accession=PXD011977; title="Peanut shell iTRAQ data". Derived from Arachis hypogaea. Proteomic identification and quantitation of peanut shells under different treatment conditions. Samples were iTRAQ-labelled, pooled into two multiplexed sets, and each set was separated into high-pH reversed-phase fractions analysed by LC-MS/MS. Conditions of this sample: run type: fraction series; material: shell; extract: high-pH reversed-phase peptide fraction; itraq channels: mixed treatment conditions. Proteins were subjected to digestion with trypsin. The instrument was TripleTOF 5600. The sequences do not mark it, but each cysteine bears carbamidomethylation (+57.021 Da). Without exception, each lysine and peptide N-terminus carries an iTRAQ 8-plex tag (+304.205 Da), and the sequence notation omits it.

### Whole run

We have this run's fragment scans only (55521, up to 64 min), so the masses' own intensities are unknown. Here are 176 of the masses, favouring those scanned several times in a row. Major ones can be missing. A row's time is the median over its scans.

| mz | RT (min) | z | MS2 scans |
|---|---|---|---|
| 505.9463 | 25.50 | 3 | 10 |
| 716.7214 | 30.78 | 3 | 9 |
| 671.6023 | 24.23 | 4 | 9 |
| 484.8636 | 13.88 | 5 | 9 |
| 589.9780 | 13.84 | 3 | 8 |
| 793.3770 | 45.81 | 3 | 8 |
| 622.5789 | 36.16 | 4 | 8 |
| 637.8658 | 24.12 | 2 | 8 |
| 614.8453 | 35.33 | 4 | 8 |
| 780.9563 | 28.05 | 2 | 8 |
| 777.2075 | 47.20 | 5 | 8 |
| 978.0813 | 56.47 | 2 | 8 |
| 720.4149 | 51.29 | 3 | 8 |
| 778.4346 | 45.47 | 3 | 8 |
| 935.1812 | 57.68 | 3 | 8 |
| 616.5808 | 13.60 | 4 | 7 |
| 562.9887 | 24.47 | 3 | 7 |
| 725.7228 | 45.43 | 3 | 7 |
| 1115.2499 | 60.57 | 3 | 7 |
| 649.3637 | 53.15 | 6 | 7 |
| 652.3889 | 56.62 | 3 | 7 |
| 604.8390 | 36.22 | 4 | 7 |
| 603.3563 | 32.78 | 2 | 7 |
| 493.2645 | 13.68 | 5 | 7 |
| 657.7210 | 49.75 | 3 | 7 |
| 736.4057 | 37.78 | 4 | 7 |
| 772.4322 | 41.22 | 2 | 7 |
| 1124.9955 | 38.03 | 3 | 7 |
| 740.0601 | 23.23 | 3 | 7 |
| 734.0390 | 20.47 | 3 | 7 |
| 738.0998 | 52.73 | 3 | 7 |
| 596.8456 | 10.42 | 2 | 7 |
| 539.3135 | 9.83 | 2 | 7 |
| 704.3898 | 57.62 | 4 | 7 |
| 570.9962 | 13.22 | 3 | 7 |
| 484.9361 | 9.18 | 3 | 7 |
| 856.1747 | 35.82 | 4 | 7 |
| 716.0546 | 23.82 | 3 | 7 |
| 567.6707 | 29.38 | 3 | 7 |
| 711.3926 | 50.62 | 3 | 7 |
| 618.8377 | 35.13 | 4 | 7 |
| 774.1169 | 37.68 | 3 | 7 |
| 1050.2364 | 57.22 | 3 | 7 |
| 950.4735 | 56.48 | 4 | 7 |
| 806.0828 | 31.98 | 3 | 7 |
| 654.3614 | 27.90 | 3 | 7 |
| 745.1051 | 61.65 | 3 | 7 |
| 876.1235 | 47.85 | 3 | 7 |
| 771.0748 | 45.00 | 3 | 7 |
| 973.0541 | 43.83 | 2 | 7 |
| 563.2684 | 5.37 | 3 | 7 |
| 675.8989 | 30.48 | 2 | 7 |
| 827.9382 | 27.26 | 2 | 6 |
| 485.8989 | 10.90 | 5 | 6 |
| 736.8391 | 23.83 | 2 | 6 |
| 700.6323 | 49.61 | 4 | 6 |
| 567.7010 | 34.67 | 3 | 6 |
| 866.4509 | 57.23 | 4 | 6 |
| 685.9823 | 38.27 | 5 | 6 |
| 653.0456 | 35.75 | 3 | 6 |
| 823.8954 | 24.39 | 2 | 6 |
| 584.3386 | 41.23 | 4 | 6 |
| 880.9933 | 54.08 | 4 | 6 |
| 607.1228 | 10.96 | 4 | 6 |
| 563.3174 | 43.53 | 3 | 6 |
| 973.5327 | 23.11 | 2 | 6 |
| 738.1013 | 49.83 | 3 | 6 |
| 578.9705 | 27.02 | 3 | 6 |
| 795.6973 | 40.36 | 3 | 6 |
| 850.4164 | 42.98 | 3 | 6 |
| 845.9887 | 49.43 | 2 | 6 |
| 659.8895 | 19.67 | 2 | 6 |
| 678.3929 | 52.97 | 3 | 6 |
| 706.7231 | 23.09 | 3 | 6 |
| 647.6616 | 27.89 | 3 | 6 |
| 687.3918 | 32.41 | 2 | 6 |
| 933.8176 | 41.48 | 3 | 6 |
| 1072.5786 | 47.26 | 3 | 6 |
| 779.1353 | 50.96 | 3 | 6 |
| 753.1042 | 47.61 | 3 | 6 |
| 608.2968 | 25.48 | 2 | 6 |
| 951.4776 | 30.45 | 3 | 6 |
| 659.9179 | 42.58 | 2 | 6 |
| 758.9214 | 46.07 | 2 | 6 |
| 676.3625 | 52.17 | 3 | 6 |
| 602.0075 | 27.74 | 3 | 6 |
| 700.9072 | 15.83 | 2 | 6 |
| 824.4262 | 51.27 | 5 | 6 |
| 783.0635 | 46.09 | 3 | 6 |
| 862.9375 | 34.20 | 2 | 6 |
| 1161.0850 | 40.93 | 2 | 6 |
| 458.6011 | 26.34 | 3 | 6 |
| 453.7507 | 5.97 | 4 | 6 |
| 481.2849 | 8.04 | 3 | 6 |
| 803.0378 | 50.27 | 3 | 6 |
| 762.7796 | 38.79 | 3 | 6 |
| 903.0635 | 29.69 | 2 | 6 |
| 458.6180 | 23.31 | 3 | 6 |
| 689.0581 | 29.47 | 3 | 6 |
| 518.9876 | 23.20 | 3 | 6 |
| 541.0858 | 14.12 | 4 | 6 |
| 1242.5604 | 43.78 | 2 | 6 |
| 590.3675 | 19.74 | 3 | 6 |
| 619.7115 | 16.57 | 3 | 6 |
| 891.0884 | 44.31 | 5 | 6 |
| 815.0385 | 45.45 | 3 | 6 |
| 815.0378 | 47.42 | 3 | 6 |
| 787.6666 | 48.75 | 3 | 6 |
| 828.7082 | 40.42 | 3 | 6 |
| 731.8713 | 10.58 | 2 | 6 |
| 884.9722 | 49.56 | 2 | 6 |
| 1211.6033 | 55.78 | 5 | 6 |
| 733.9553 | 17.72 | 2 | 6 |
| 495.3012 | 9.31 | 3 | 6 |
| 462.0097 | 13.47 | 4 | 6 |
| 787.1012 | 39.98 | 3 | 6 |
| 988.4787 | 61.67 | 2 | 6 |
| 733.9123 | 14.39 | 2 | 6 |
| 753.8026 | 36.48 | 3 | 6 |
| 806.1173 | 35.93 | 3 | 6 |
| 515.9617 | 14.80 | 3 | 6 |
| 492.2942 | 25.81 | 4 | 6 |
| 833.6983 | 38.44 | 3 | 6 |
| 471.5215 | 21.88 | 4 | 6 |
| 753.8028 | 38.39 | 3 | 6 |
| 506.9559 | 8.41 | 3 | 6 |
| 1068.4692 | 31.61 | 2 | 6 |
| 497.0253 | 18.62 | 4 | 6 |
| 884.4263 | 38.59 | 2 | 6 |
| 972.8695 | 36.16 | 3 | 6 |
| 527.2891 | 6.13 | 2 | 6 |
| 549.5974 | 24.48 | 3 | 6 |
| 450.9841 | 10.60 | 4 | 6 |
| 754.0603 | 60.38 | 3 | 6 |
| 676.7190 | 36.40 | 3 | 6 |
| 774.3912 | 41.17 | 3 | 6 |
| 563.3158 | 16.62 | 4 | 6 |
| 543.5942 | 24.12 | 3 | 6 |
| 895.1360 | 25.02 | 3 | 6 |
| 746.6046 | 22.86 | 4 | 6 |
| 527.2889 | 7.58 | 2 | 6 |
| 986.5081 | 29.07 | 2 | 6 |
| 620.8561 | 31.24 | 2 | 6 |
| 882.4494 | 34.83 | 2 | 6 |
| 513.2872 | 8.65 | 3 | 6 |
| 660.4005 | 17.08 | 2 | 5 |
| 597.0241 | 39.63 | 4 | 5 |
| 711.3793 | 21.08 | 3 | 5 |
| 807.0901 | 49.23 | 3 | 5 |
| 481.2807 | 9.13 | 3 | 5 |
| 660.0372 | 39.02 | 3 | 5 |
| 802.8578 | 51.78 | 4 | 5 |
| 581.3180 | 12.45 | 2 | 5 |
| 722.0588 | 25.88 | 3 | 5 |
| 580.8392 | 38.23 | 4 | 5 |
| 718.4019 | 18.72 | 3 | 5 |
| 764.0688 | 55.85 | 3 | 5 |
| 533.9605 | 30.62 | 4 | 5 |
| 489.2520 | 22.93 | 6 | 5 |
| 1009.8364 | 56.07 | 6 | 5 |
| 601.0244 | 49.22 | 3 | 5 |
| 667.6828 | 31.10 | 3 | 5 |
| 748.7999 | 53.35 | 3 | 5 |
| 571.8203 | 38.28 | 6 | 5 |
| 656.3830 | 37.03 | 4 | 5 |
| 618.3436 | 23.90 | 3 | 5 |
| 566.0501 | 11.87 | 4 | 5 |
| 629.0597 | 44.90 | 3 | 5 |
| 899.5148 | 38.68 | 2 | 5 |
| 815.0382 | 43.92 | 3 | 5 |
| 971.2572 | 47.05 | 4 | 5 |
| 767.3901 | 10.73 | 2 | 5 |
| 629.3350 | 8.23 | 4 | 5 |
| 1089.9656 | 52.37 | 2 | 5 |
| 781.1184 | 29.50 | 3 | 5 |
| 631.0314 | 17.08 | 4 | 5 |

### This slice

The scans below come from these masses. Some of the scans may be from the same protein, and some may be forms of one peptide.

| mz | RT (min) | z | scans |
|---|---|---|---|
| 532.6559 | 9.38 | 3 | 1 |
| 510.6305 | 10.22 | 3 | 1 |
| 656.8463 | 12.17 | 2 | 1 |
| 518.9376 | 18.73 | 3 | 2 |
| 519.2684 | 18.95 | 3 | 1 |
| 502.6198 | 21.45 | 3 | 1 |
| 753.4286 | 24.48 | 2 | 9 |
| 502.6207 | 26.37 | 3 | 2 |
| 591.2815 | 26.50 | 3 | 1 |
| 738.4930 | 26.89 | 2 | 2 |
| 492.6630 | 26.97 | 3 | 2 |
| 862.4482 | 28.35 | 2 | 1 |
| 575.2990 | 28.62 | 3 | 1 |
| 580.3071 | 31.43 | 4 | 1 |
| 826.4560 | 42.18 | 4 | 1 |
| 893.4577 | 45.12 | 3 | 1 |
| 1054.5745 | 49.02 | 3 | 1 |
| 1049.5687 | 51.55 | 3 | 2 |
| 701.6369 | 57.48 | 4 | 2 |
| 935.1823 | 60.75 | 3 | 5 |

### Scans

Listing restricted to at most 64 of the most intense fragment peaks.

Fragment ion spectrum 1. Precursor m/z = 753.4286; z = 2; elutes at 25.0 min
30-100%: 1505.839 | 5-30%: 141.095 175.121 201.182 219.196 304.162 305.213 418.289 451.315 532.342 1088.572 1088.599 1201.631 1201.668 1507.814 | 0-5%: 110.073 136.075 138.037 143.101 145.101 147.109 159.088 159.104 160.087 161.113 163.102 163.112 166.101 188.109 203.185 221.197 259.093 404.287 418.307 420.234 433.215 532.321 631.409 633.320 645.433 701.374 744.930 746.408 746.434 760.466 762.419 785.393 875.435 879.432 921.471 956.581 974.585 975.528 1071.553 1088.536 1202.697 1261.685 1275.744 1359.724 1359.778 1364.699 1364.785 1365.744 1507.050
Peak identities: {"175.12": "y1 +R", "304.16": "y2 +E", "633.32": "y5 +TVE", "746.41": "y6 +L", "1088.57": "y9 +NVE", "532.34": "b2 +LN", "631.41": "b3 +V", "974.59": "b6 +ELT", "1202.70": "b8 +VE", "956.58": "b6-H2O", "305.21": "cleaved tag"}
Proposed peptides:
#1 LNVELTVEER | very strong, 99%
Protein: 14-3-3 domain-containing protein (Ahy_B03g061710, A0A444ZRX6)

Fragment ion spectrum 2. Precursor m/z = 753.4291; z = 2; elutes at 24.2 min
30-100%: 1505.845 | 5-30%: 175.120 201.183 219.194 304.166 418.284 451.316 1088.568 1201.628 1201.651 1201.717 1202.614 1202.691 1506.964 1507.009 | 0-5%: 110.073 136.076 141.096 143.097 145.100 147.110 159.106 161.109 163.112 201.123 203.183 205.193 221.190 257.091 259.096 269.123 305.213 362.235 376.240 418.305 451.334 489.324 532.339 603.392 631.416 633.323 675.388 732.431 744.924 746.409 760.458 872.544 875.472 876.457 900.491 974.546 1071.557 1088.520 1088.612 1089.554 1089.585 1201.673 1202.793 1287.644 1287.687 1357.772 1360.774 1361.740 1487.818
The same precursor as scan 1. The peaks in common include that scan's b2, b3, b8, y1, y2, y5, y6 and y9.
Peak identities: {"175.12": "y1 +R", "304.17": "y2 +E", "633.32": "y5 +TVE", "746.41": "y6 +L", "1088.57": "y9 +NVE", "418.31": "b1 +L", "532.34": "b2 +N", "631.42": "b3 +V", "760.46": "b4 +E", "1202.69": "b8", "1071.56": "y9-NH3", "744.92": "parent-NH3^2", "305.21": "cleaved tag"}
Proposed peptides:
#1 LNVELTVEER | very strong, 99%
Protein: 14-3-3 domain-containing protein (Ahy_B03g061710, A0A444ZRX6)

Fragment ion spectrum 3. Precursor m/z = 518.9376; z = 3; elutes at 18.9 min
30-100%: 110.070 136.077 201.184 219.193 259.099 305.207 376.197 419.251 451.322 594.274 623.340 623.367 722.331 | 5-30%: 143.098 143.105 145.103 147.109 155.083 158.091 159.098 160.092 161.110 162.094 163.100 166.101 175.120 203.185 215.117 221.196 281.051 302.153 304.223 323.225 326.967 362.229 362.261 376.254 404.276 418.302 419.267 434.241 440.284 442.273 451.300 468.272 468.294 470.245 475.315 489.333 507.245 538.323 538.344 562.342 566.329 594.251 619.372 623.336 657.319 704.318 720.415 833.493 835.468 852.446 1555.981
Peak identities: {"175.12": "y1 +R", "160.09": "y3^2 +SG", "376.20": "y4 +G", "507.25": "y5 +M", "594.27": "y6 +S", "722.33": "y7 +Q", "419.25": "b2 +GG", "566.33": "b3 +F", "623.34": "b4 +G", "720.42": "b5 +P", "833.49": "b6 +L", "158.09": "y1-NH3", "215.12": "y2-NH3", "302.15": "y3-NH3", "704.32": "y7-H2O", "538.32": "a3"}
Proposed peptides:
#1 GGFGPLQSMGSGR | very strong, 99%
Protein: Coatomer subunit delta (Ahy_A09g041969, A0A445BEC7)

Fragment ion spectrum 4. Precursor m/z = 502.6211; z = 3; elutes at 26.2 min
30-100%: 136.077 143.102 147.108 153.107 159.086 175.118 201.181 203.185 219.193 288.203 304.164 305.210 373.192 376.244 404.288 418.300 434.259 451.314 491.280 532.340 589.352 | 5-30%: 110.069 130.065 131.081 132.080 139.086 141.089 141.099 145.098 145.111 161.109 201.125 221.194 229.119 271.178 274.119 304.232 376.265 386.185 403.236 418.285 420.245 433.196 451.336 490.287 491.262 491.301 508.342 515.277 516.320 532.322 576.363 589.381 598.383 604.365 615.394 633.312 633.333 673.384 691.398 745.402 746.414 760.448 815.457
The same neutral mass as scan 1, at another charge. The peaks in common include scan 1's b2, y1, y2, y5 and y6.
Peak identities: {"175.12": "y1 +R", "304.16": "y2 +E", "433.20": "y3 +E", "633.31": "y5 +TV", "746.41": "y6 +L", "418.30": "b1 +L", "532.34": "b2 +N", "760.45": "b4 +VE", "305.21": "cleaved tag"}
Proposed peptides:
#1 LNVELTVEER | strong, 90%
Protein: 14-3-3 domain-containing protein (Ahy_B03g061710, A0A444ZRX6)

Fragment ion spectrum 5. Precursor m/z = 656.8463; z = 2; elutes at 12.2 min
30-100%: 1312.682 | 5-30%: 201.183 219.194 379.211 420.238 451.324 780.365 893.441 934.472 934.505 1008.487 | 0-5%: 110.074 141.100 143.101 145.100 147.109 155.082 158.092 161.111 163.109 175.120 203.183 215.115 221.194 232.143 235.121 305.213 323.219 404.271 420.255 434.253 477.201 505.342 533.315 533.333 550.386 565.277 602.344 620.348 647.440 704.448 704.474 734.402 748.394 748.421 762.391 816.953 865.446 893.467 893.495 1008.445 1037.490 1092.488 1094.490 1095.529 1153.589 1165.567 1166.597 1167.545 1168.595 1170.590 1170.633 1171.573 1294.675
Peak identities: {"175.12": "y1 +R", "232.14": "y2 +G", "379.21": "y3 +F", "565.28": "y5 +AD", "780.37": "y7 +SQ", "893.44": "y8 +L", "420.24": "b1 +D", "533.32": "b2 +L", "620.35": "b3 +S", "748.42": "b4 +Q", "934.47": "b6 +AD", "158.09": "y1-NH3", "215.12": "y2-NH3", "477.20": "y4-NH3", "602.34": "b3-H2O", "1312.68": "parent", "305.21": "cleaved tag"}
Proposed peptides:
#1 DLSQADFGR | very strong, 99%
Protein: Adenosylhomocysteinase (Ahy_B03g061767, A0A444ZRU7)

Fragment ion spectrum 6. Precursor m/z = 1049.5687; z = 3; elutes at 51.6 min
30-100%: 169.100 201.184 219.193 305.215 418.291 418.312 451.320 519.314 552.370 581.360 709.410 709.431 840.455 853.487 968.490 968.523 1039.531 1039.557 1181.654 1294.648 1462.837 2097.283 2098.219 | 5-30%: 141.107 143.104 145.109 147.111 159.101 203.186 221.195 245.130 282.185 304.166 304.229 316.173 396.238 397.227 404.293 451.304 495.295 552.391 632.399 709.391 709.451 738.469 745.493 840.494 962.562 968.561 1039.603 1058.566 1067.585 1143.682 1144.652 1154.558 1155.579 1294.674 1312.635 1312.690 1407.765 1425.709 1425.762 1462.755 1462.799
Peak identities: {"451.32": "y1 +K", "552.37": "y2 +T", "738.47": "y4 +SV", "853.49": "y5 +D", "968.56": "y15^2", "418.29": "b1 +L", "581.36": "b2 +Y", "709.41": "b3 +Q", "840.46": "b4 +M", "968.52": "b5 +Q", "1039.56": "b6 +A", "1312.64": "b9 +N[+0.9840]GT", "1425.71": "b10 +L", "1294.65": "b9-H2O", "495.30": "int. PAINV", "305.22": "cleaved tag"}
Proposed peptides:
#1 LYQMQAN[+0.9840]GTLLFPAINVNDSVTK | weak, 45%
#2 LYQMQANGTLLFPAINVN[+0.9840]DSVTK | weak, 40%
The peaks do not settle the modification site.
Protein: Adenosylhomocysteinase (Ahy_B03g061767, A0A444ZRU7)

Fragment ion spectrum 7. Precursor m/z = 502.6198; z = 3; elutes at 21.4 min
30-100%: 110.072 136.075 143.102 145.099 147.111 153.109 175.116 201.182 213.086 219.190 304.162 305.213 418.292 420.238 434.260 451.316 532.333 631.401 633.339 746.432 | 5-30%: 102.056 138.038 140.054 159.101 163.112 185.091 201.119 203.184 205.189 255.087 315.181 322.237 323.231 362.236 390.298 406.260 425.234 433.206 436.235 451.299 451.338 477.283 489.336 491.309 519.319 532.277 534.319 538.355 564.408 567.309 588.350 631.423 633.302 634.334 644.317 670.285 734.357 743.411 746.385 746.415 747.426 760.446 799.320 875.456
The same precursor as scan 4, but 5 min earlier. The peaks in common include that scan's b1, b2, b4, y1, y2, y3 and y6.
Peak identities: {"175.12": "y1 +R", "304.16": "y2 +E", "433.21": "y3 +E", "532.28": "y4 +V", "746.42": "y6 +LT", "875.46": "y7 +E", "418.29": "b1 +L", "532.33": "b2 +N", "631.40": "b3 +V", "760.45": "b4 +E", "743.41": "b4-NH3", "390.30": "a1", "305.21": "cleaved tag"}
Proposed peptides:
#1 LNVELTVEER | very strong, 99%
Protein: 14-3-3 domain-containing protein (Ahy_B03g061710, A0A444ZRX6)

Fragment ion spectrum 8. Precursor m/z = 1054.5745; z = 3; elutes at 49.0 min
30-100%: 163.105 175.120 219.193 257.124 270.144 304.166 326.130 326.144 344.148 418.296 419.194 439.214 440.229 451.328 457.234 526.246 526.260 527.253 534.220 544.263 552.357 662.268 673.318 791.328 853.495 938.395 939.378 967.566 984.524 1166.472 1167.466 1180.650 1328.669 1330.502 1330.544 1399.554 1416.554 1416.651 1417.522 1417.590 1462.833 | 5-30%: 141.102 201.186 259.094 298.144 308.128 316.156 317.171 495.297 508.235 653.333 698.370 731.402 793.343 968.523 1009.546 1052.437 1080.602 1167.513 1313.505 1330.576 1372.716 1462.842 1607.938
Peak identities: {"853.50": "y5", "1180.65": "y8 +NVN", "1372.72": "y22^2", "418.30": "b1 +L", "984.52": "b5", "1080.60": "y18-H2O^2"}
Proposed peptides:
#1 LYQM[+15.9949]QANGTLLFPAINVNDSVTK | strong, 90%
Protein: Adenosylhomocysteinase (Ahy_B03g061767, A0A444ZRU7)

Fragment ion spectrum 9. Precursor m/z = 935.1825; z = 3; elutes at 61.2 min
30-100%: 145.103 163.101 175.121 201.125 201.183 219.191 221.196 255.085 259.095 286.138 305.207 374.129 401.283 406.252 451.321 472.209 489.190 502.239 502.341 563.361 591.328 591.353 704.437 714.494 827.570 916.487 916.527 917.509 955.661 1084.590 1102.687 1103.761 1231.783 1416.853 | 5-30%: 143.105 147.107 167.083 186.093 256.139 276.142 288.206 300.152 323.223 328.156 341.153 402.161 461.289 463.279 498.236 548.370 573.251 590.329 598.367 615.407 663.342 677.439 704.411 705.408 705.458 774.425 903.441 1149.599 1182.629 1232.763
Peak identities: {"175.12": "y1 +R", "288.21": "y2 +I", "401.28": "y3 +I", "502.34": "y4 +T", "615.41": "y5 +L", "714.49": "y6 +V", "827.57": "y7 +I", "1102.69": "y9 +FQ", "406.25": "b1 +T", "463.28": "b2 +G", "704.44": "b4 +QL", "916.49": "b6 +PD", "1084.59": "b8 +PA", "402.16": "int. TDNA"}
Proposed peptides:
#1 TGQLPDPASTDNAEFQIVLTIIR | very strong, 99%
Protein: Adenosylhomocysteinase (Ahy_B03g061767, A0A444ZRU7)

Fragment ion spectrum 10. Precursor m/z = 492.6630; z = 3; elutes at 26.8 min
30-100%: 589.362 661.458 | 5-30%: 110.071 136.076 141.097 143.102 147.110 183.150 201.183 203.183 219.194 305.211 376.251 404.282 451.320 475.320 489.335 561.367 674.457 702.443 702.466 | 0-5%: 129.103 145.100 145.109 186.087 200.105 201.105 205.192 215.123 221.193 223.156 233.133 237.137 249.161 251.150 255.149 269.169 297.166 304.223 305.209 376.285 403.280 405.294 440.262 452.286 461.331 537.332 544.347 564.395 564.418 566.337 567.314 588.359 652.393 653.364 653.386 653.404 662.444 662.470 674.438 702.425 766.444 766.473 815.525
Peak identities: {"451.32": "y1 +K", "564.40": "y2 +L", "661.46": "y3 +P", "404.28": "b1 +V", "475.32": "b2 +A", "589.36": "b3 +N", "702.44": "b4 +I", "815.53": "b5 +I", "376.29": "a1", "561.37": "a3", "186.09": "int. AN", "305.21": "cleaved tag"}
Proposed peptides:
#1 VANIIPLK | very strong, 99%
Protein: Coatomer subunit delta (Ahy_A09g041969, A0A445BEC7)

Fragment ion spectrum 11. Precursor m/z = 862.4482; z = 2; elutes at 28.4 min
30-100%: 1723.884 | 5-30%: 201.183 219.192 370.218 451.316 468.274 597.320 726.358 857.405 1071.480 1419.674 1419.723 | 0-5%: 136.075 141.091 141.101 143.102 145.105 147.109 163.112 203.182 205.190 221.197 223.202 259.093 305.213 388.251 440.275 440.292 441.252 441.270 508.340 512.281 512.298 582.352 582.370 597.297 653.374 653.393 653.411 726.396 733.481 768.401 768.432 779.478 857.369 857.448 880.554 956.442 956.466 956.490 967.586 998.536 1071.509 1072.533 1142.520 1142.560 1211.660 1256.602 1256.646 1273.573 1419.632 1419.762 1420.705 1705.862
Peak identities: {"451.32": "y1 +K", "582.35": "y2 +M", "653.39": "y3 +A", "768.43": "y4 +D", "998.54": "y6 +MV", "1256.60": "y8 +EE", "468.27": "b1 +Y", "597.32": "b2 +E", "726.36": "b3 +E", "857.41": "b4 +M", "956.47": "b5 +V", "1071.51": "b6 +D", "1142.52": "b7 +A", "1273.57": "b8 +M", "440.28": "a1", "1723.88": "parent", "136.08": "imm Y", "305.21": "cleaved tag"}
Proposed peptides:
#1 YEEMVDAMK | very strong, 99%
Protein: 14-3-3 domain-containing protein (Ahy_B03g061710, A0A444ZRX6)

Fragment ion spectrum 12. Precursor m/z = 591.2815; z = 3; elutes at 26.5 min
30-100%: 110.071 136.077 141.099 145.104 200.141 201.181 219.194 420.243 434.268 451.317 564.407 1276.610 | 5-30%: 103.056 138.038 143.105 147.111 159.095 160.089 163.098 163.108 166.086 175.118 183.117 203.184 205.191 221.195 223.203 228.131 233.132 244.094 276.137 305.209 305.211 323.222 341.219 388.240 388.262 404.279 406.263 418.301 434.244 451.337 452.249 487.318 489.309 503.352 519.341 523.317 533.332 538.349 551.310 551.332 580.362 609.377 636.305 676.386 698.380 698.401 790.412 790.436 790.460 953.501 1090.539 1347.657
Peak identities: {"166.09": "y1 +F", "676.39": "b3 +ELE", "790.44": "b4 +N", "953.50": "b5 +Y", "1090.54": "b6 +H", "1276.61": "b8 +AD", "1347.66": "b9 +A", "276.14": "y2-H2O", "406.26": "a1", "519.34": "a2", "110.07": "imm H", "136.08": "imm Y"}
Proposed peptides:
#1 ELENYHADAMQF | very strong, 98%
Protein: RRM domain-containing protein (Ahy_A03g011316, A0A445DQD6)

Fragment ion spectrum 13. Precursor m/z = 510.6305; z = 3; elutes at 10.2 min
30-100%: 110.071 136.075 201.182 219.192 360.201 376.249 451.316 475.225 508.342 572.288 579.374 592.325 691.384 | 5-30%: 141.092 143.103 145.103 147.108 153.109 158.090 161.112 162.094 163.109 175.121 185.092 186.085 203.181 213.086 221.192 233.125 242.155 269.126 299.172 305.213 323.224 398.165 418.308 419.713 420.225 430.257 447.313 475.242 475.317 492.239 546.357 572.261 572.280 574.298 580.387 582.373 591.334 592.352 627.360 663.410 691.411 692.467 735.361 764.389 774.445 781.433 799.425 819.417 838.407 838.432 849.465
Peak identities: {"451.32": "y1 +K", "508.34": "y2 +G", "579.37": "y3 +A", "692.47": "y4 +I", "376.25": "b1 +A", "592.33": "b3 +TD", "691.38": "b4 +V", "838.43": "b5 +M[+15.9949]", "475.23": "int. DVM[+15.9949]I", "305.21": "cleaved tag"}
Proposed peptides:
#1 ATDVM[+15.9949]IAGK | very strong, 99%
Protein: Adenosylhomocysteinase (Ahy_B03g061767, A0A444ZRU7)

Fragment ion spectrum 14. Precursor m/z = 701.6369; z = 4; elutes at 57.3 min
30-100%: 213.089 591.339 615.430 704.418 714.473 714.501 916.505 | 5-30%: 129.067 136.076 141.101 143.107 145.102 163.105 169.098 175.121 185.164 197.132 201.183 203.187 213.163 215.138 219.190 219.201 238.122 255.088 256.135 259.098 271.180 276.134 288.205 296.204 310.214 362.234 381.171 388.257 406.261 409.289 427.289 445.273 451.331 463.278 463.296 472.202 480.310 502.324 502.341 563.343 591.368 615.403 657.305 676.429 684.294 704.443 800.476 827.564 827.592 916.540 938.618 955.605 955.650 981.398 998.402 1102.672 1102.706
Same neutral mass as scan 9, in a different charge state, but 4 min earlier. Shared peaks include that scan's b2, b6, y1, y2, y4, y6, y7 and y9.
Peak identities: {"175.12": "y1 +R", "288.21": "y2 +I", "502.34": "y4 +TI", "615.43": "y5 +L", "714.50": "y6 +V", "827.56": "y7 +I", "1102.71": "y9 +FQ", "406.26": "b1 +T", "463.28": "b2 +G", "591.34": "b3 +Q", "704.42": "b4 +L", "916.51": "b6 +PD", "271.18": "y2-NH3", "938.62": "y8-NH3", "445.27": "b2-H2O", "563.34": "a3", "676.43": "a4", "141.10": "int. PA-CO", "169.10": "int. PA", "185.16": "int. IV-CO", "213.09": "int. PD", "213.16": "int. IV", "215.14": "int. LT", "276.13": "int. FQ", "472.20": "int. PASTD"}
Proposed peptides:
#1 TGQLPDPASTDNAEFQIVLTIIR | very strong, 99%
Protein: Adenosylhomocysteinase (Ahy_B03g061767, A0A444ZRU7)

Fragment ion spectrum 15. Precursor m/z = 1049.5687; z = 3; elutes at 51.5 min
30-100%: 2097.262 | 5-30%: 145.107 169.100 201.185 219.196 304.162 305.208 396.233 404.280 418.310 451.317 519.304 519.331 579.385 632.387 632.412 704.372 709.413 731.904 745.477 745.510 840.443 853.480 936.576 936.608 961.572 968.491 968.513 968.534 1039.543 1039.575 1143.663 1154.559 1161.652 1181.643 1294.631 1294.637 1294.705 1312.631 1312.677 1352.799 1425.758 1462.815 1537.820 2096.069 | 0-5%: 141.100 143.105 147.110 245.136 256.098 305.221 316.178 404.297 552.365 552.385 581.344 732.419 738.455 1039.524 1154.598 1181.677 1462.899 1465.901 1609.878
Peak identities: {"451.32": "y1 +K", "552.37": "y2 +T", "738.46": "y4 +SV", "853.48": "y5 +D", "1181.64": "y8 +N[+0.9840]VN", "1294.71": "y9 +I", "1462.82": "y11 +PA", "731.90": "y11^2", "1609.88": "y12 +F", "709.41": "b3 +LYQ", "840.44": "b4 +M", "968.51": "b5 +Q", "1039.54": "b6 +A", "1537.82": "b11", "1294.64": "b9-NH3", "305.21": "cleaved tag"}
Proposed peptides:
#1 LYQMQANGTLLFPAIN[+0.9840]VNDSVTK | weak, 60%
#2 LYQMQANGTLLFPAINVN[+0.9840]DSVTK | very weak, 35%
The peaks do not settle the modification site.
Protein: Adenosylhomocysteinase (Ahy_B03g061767, A0A444ZRU7)

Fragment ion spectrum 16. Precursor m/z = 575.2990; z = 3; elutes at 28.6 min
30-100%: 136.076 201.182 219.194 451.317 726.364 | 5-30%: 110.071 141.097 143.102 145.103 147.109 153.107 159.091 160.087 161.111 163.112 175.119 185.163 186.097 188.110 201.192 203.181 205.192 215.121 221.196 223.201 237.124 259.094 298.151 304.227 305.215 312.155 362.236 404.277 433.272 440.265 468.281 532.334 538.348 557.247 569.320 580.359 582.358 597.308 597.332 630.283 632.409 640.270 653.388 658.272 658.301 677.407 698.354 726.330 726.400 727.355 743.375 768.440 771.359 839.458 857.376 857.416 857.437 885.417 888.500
Same neutral mass as scan 11, in a different charge state and at about the same time. Recurring here: scan 11's b1, b2, b3, b4, y1, y2 and y3.
Peak identities: {"451.32": "y1 +K", "582.36": "y2 +M", "653.39": "y3 +A", "468.28": "b1 +Y", "597.31": "b2 +E", "726.36": "b3 +E", "857.42": "b4 +M", "569.32": "a2", "698.35": "a3", "136.08": "imm Y", "305.22": "cleaved tag"}
Proposed peptides:
#1 YEEMVDAMK | very strong, 99%
Protein: 14-3-3 domain-containing protein (Ahy_B03g061710, A0A444ZRX6)

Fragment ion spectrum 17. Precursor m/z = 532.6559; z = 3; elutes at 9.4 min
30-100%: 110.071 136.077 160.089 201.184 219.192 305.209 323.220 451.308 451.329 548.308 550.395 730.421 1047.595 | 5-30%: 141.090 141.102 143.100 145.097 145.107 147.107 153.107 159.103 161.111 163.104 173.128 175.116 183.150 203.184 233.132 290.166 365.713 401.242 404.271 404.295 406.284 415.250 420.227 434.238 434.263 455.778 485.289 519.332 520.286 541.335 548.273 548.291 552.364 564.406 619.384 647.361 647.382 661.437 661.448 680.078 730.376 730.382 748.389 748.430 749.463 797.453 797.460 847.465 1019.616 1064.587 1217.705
Peak identities: {"550.40": "y2 +VK", "434.26": "b1 +E", "548.29": "b2 +N", "647.36": "b3 +V"}
Proposed peptides:
#1 ENVTVAQVK | strong, 85%
Protein: Coatomer subunit delta (Ahy_A09g041969, A0A445BEC7)

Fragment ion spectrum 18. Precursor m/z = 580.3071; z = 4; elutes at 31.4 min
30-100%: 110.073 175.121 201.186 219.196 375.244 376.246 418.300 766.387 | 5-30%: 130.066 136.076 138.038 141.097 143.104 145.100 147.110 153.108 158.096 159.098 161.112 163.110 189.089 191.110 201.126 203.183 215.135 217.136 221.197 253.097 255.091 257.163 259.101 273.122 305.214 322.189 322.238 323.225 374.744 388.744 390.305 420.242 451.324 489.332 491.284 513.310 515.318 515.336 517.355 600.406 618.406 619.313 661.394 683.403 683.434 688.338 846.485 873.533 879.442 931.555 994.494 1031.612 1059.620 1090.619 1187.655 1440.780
Peak identities: {"175.12": "y1 +R", "375.24": "y3 +SL", "619.31": "y5 +ED", "766.39": "y6 +F", "879.44": "y7 +L", "994.49": "y8 +D", "376.25": "b1 +A", "388.74": "b4^2 +RPF", "873.53": "b5 +P", "1059.62": "b6 +W", "1187.66": "b7 +Q", "158.10": "y1-NH3", "515.32": "b2-NH3", "1031.61": "a6", "110.07": "imm H", "305.21": "cleaved tag"}
Proposed peptides:
#1 ARPFPWQHDLFEDSLR | very strong, 99%
Protein: RRM domain-containing protein (Ahy_A03g011316, A0A445DQD6)

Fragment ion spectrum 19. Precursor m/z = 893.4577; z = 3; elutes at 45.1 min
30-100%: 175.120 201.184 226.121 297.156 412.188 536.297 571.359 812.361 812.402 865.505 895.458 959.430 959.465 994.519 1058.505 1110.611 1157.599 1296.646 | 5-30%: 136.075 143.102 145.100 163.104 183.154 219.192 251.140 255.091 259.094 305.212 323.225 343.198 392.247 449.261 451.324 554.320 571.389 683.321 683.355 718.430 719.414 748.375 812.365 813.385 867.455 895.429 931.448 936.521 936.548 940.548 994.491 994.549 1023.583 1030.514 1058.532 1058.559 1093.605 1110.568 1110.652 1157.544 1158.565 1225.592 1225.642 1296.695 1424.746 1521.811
Peak identities: {"175.12": "y1 +R", "571.36": "y5", "718.43": "y6 +F", "865.51": "y7 +F", "936.52": "y8 +A", "1110.61": "y10 +SS", "1225.64": "y11 +D", "1296.65": "y12 +A", "392.25": "b1 +S", "449.26": "b2 +G", "536.30": "b3 +S", "683.32": "b4 +M[+15.9949]", "812.37": "b5 +E", "959.43": "b6 +F", "1058.51": "b7 +V", "1157.60": "b8 +V", "554.32": "y5-NH3", "748.38": "b5-CH4SO", "994.52": "b7-CH4SO", "931.45": "a6", "1030.51": "a7", "297.16": "int. PQA", "305.21": "cleaved tag"}
Proposed peptides:
#1 SGSM[+15.9949]EFVVPQADSSAFFPISVR | very strong, 99%
Protein: Coatomer subunit delta (Ahy_A09g041969, A0A445BEC7)

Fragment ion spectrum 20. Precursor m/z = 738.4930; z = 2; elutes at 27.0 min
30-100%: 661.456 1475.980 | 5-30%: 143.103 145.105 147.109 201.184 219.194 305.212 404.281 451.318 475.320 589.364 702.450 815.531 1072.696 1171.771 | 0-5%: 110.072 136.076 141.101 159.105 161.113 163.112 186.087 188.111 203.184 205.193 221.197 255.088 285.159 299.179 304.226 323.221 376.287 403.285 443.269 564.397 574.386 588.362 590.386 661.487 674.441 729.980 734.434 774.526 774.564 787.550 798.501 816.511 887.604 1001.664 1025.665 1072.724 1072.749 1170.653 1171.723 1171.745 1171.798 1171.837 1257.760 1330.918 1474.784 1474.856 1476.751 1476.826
The same neutral mass as scan 10, in a different charge state and at about the same time. Shared peaks include that scan's b1, b2, b3, b4, b5, y1, y2 and y3.
Peak identities: {"451.32": "y1 +K", "564.40": "y2 +L", "661.46": "y3 +P", "774.53": "y4 +I", "1001.66": "y6 +NI", "1072.70": "y7 +A", "404.28": "b1 +V", "475.32": "b2 +A", "589.36": "b3 +N", "702.45": "b4 +I", "815.53": "b5 +I", "1025.67": "b7 +PL", "798.50": "b5-NH3", "376.29": "a1", "729.98": "parent-NH3^2", "1475.98": "parent", "186.09": "int. AN", "305.21": "cleaved tag"}
Proposed peptides:
#1 VANIIPLK | very strong, 99%
Protein: Coatomer subunit delta (Ahy_A09g041969, A0A445BEC7)

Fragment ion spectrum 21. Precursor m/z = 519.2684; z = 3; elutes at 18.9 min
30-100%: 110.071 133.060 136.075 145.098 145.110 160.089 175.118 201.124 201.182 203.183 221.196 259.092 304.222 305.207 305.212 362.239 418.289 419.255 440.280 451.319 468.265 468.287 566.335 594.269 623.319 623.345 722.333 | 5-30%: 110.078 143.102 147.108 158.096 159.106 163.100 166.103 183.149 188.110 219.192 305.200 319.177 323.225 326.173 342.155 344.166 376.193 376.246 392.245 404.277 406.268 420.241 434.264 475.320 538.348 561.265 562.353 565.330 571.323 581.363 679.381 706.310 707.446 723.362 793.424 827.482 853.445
Peak identities: {"175.12": "y1 +R", "319.18": "y3 +SG", "160.09": "y3^2", "376.19": "y4 +G", "594.27": "y6 +SM", "722.33": "y7 +Q", "362.24": "b1 +G", "419.26": "b2 +G", "566.34": "b3 +F", "623.35": "b4 +G", "305.21": "cleaved tag"}
Proposed peptides:
#1 GGFGPLQSMGSGR at M+1 | moderate, 65%
#2 GGFGPLQ[+0.9840]SMGSGR | very weak, 20%
A deamidated peptide is hard to tell from a heavier isotope of the unmodified one.
Protein: Coatomer subunit delta (Ahy_A09g041969, A0A445BEC7)

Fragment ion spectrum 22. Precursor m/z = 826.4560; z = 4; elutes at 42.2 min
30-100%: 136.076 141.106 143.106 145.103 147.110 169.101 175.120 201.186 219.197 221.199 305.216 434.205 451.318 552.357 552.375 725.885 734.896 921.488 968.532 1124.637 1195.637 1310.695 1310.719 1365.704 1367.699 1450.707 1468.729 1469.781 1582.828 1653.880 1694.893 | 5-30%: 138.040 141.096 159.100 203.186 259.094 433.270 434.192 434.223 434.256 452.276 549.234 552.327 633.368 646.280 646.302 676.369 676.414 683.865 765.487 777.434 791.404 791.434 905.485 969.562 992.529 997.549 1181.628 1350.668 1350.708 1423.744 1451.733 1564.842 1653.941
Peak identities: {"451.32": "y1 +K", "552.36": "y2 +T", "433.27": "b4^2", "1124.64": "b6 +MQ", "1195.64": "b7 +A", "1310.70": "b8 +N[+0.9840]", "1367.70": "b9 +G", "1468.73": "b10 +T", "791.43": "b11^2 +L", "1694.89": "b12 +L", "921.49": "b13^2 +F", "1350.67": "b9-NH3", "1451.73": "b10-NH3", "725.89": "b10-H2O^2", "136.08": "imm Y"}
Proposed peptides:
#1 RLYQMQAN[+0.9840]GTLLFPAINVNDSVTK | weak, 50%
#2 RLYQMQANGTLLFPAINVN[+0.9840]DSVTK | very weak, 10%
The peaks do not settle the modification site.
Protein: Adenosylhomocysteinase (Ahy_B03g061767, A0A444ZRU7), if the peptide is right

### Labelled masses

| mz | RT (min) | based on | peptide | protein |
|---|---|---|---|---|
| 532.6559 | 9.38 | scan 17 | ENVTVAQVK | Coatomer subunit delta (A0A445BEC7) |
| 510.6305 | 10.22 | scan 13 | ATDVM[+15.9949]IAGK | Adenosylhomocysteinase (A0A444ZRU7) |
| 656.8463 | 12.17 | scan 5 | DLSQADFGR | Adenosylhomocysteinase (A0A444ZRU7) |
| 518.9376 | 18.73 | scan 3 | GGFGPLQSMGSGR | Coatomer subunit delta (A0A445BEC7) |
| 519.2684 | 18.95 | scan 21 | GGFGPLQSMGSGR at M+1 (uncertain) | Coatomer subunit delta (A0A445BEC7) |
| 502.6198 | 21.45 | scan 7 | LNVELTVEER | 14-3-3 domain-containing protein (A0A444ZRX6) |
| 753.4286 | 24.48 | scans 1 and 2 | LNVELTVEER | 14-3-3 domain-containing protein (A0A444ZRX6) |
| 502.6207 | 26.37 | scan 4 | LNVELTVEER | 14-3-3 domain-containing protein (A0A444ZRX6) |
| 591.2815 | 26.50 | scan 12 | ELENYHADAMQF | RRM domain-containing protein (A0A445DQD6) |
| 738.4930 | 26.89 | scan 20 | VANIIPLK | Coatomer subunit delta (A0A445BEC7) |
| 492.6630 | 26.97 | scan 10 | VANIIPLK | Coatomer subunit delta (A0A445BEC7) |
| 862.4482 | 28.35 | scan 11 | YEEMVDAMK | 14-3-3 domain-containing protein (A0A444ZRX6) |
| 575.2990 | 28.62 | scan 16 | YEEMVDAMK | 14-3-3 domain-containing protein (A0A444ZRX6) |
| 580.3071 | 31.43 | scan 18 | ARPFPWQHDLFEDSLR | RRM domain-containing protein (A0A445DQD6) |
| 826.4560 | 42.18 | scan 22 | RLYQMQAN[+0.9840]GTLLFPAINVNDSVTK (uncertain) | Adenosylhomocysteinase (A0A444ZRU7), if the peptide is right |
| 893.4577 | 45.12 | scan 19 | SGSM[+15.9949]EFVVPQADSSAFFPISVR | Coatomer subunit delta (A0A445BEC7) |
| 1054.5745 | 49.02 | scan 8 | LYQM[+15.9949]QANGTLLFPAINVNDSVTK | Adenosylhomocysteinase (A0A444ZRU7) |
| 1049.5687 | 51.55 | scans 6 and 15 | LYQMQANGTLLFPAIN[+0.9840]VNDSVTK (site uncertain) | Adenosylhomocysteinase (A0A444ZRU7) |
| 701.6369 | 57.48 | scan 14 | TGQLPDPASTDNAEFQIVLTIIR | Adenosylhomocysteinase (A0A444ZRU7) |
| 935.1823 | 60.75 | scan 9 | TGQLPDPASTDNAEFQIVLTIIR | Adenosylhomocysteinase (A0A444ZRU7) |

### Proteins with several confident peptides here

- Scans 1, 2, 4, 7, 11 and 16: 2 peptides of 14-3-3 domain-containing protein (Ahy_B03g061710, A0A444ZRX6). These scans cover residues 24-32 and 37-46 of its 259 residues.
- Scans 3, 10, 17, 19, 20 and 21: 4 peptides of Coatomer subunit delta (Ahy_A09g041969, A0A445BEC7). These scans cover residues 123-131, 179-191, 468-489 and 501-508 of its 529 residues.
- Scans 5, 6, 8, 9, 13, 14 and 15: 4 peptides of Adenosylhomocysteinase (Ahy_B03g061767, A0A444ZRU7). These scans cover residues 18-26, 160-182, 213-235 and 255-263 of its 485 residues. Scan 22 may belong here too.
- Scans 12 and 18: 2 peptides of RRM domain-containing protein (Ahy_A03g011316, A0A445DQD6). These scans cover residues 77-92 and 271-282 of its 282 residues.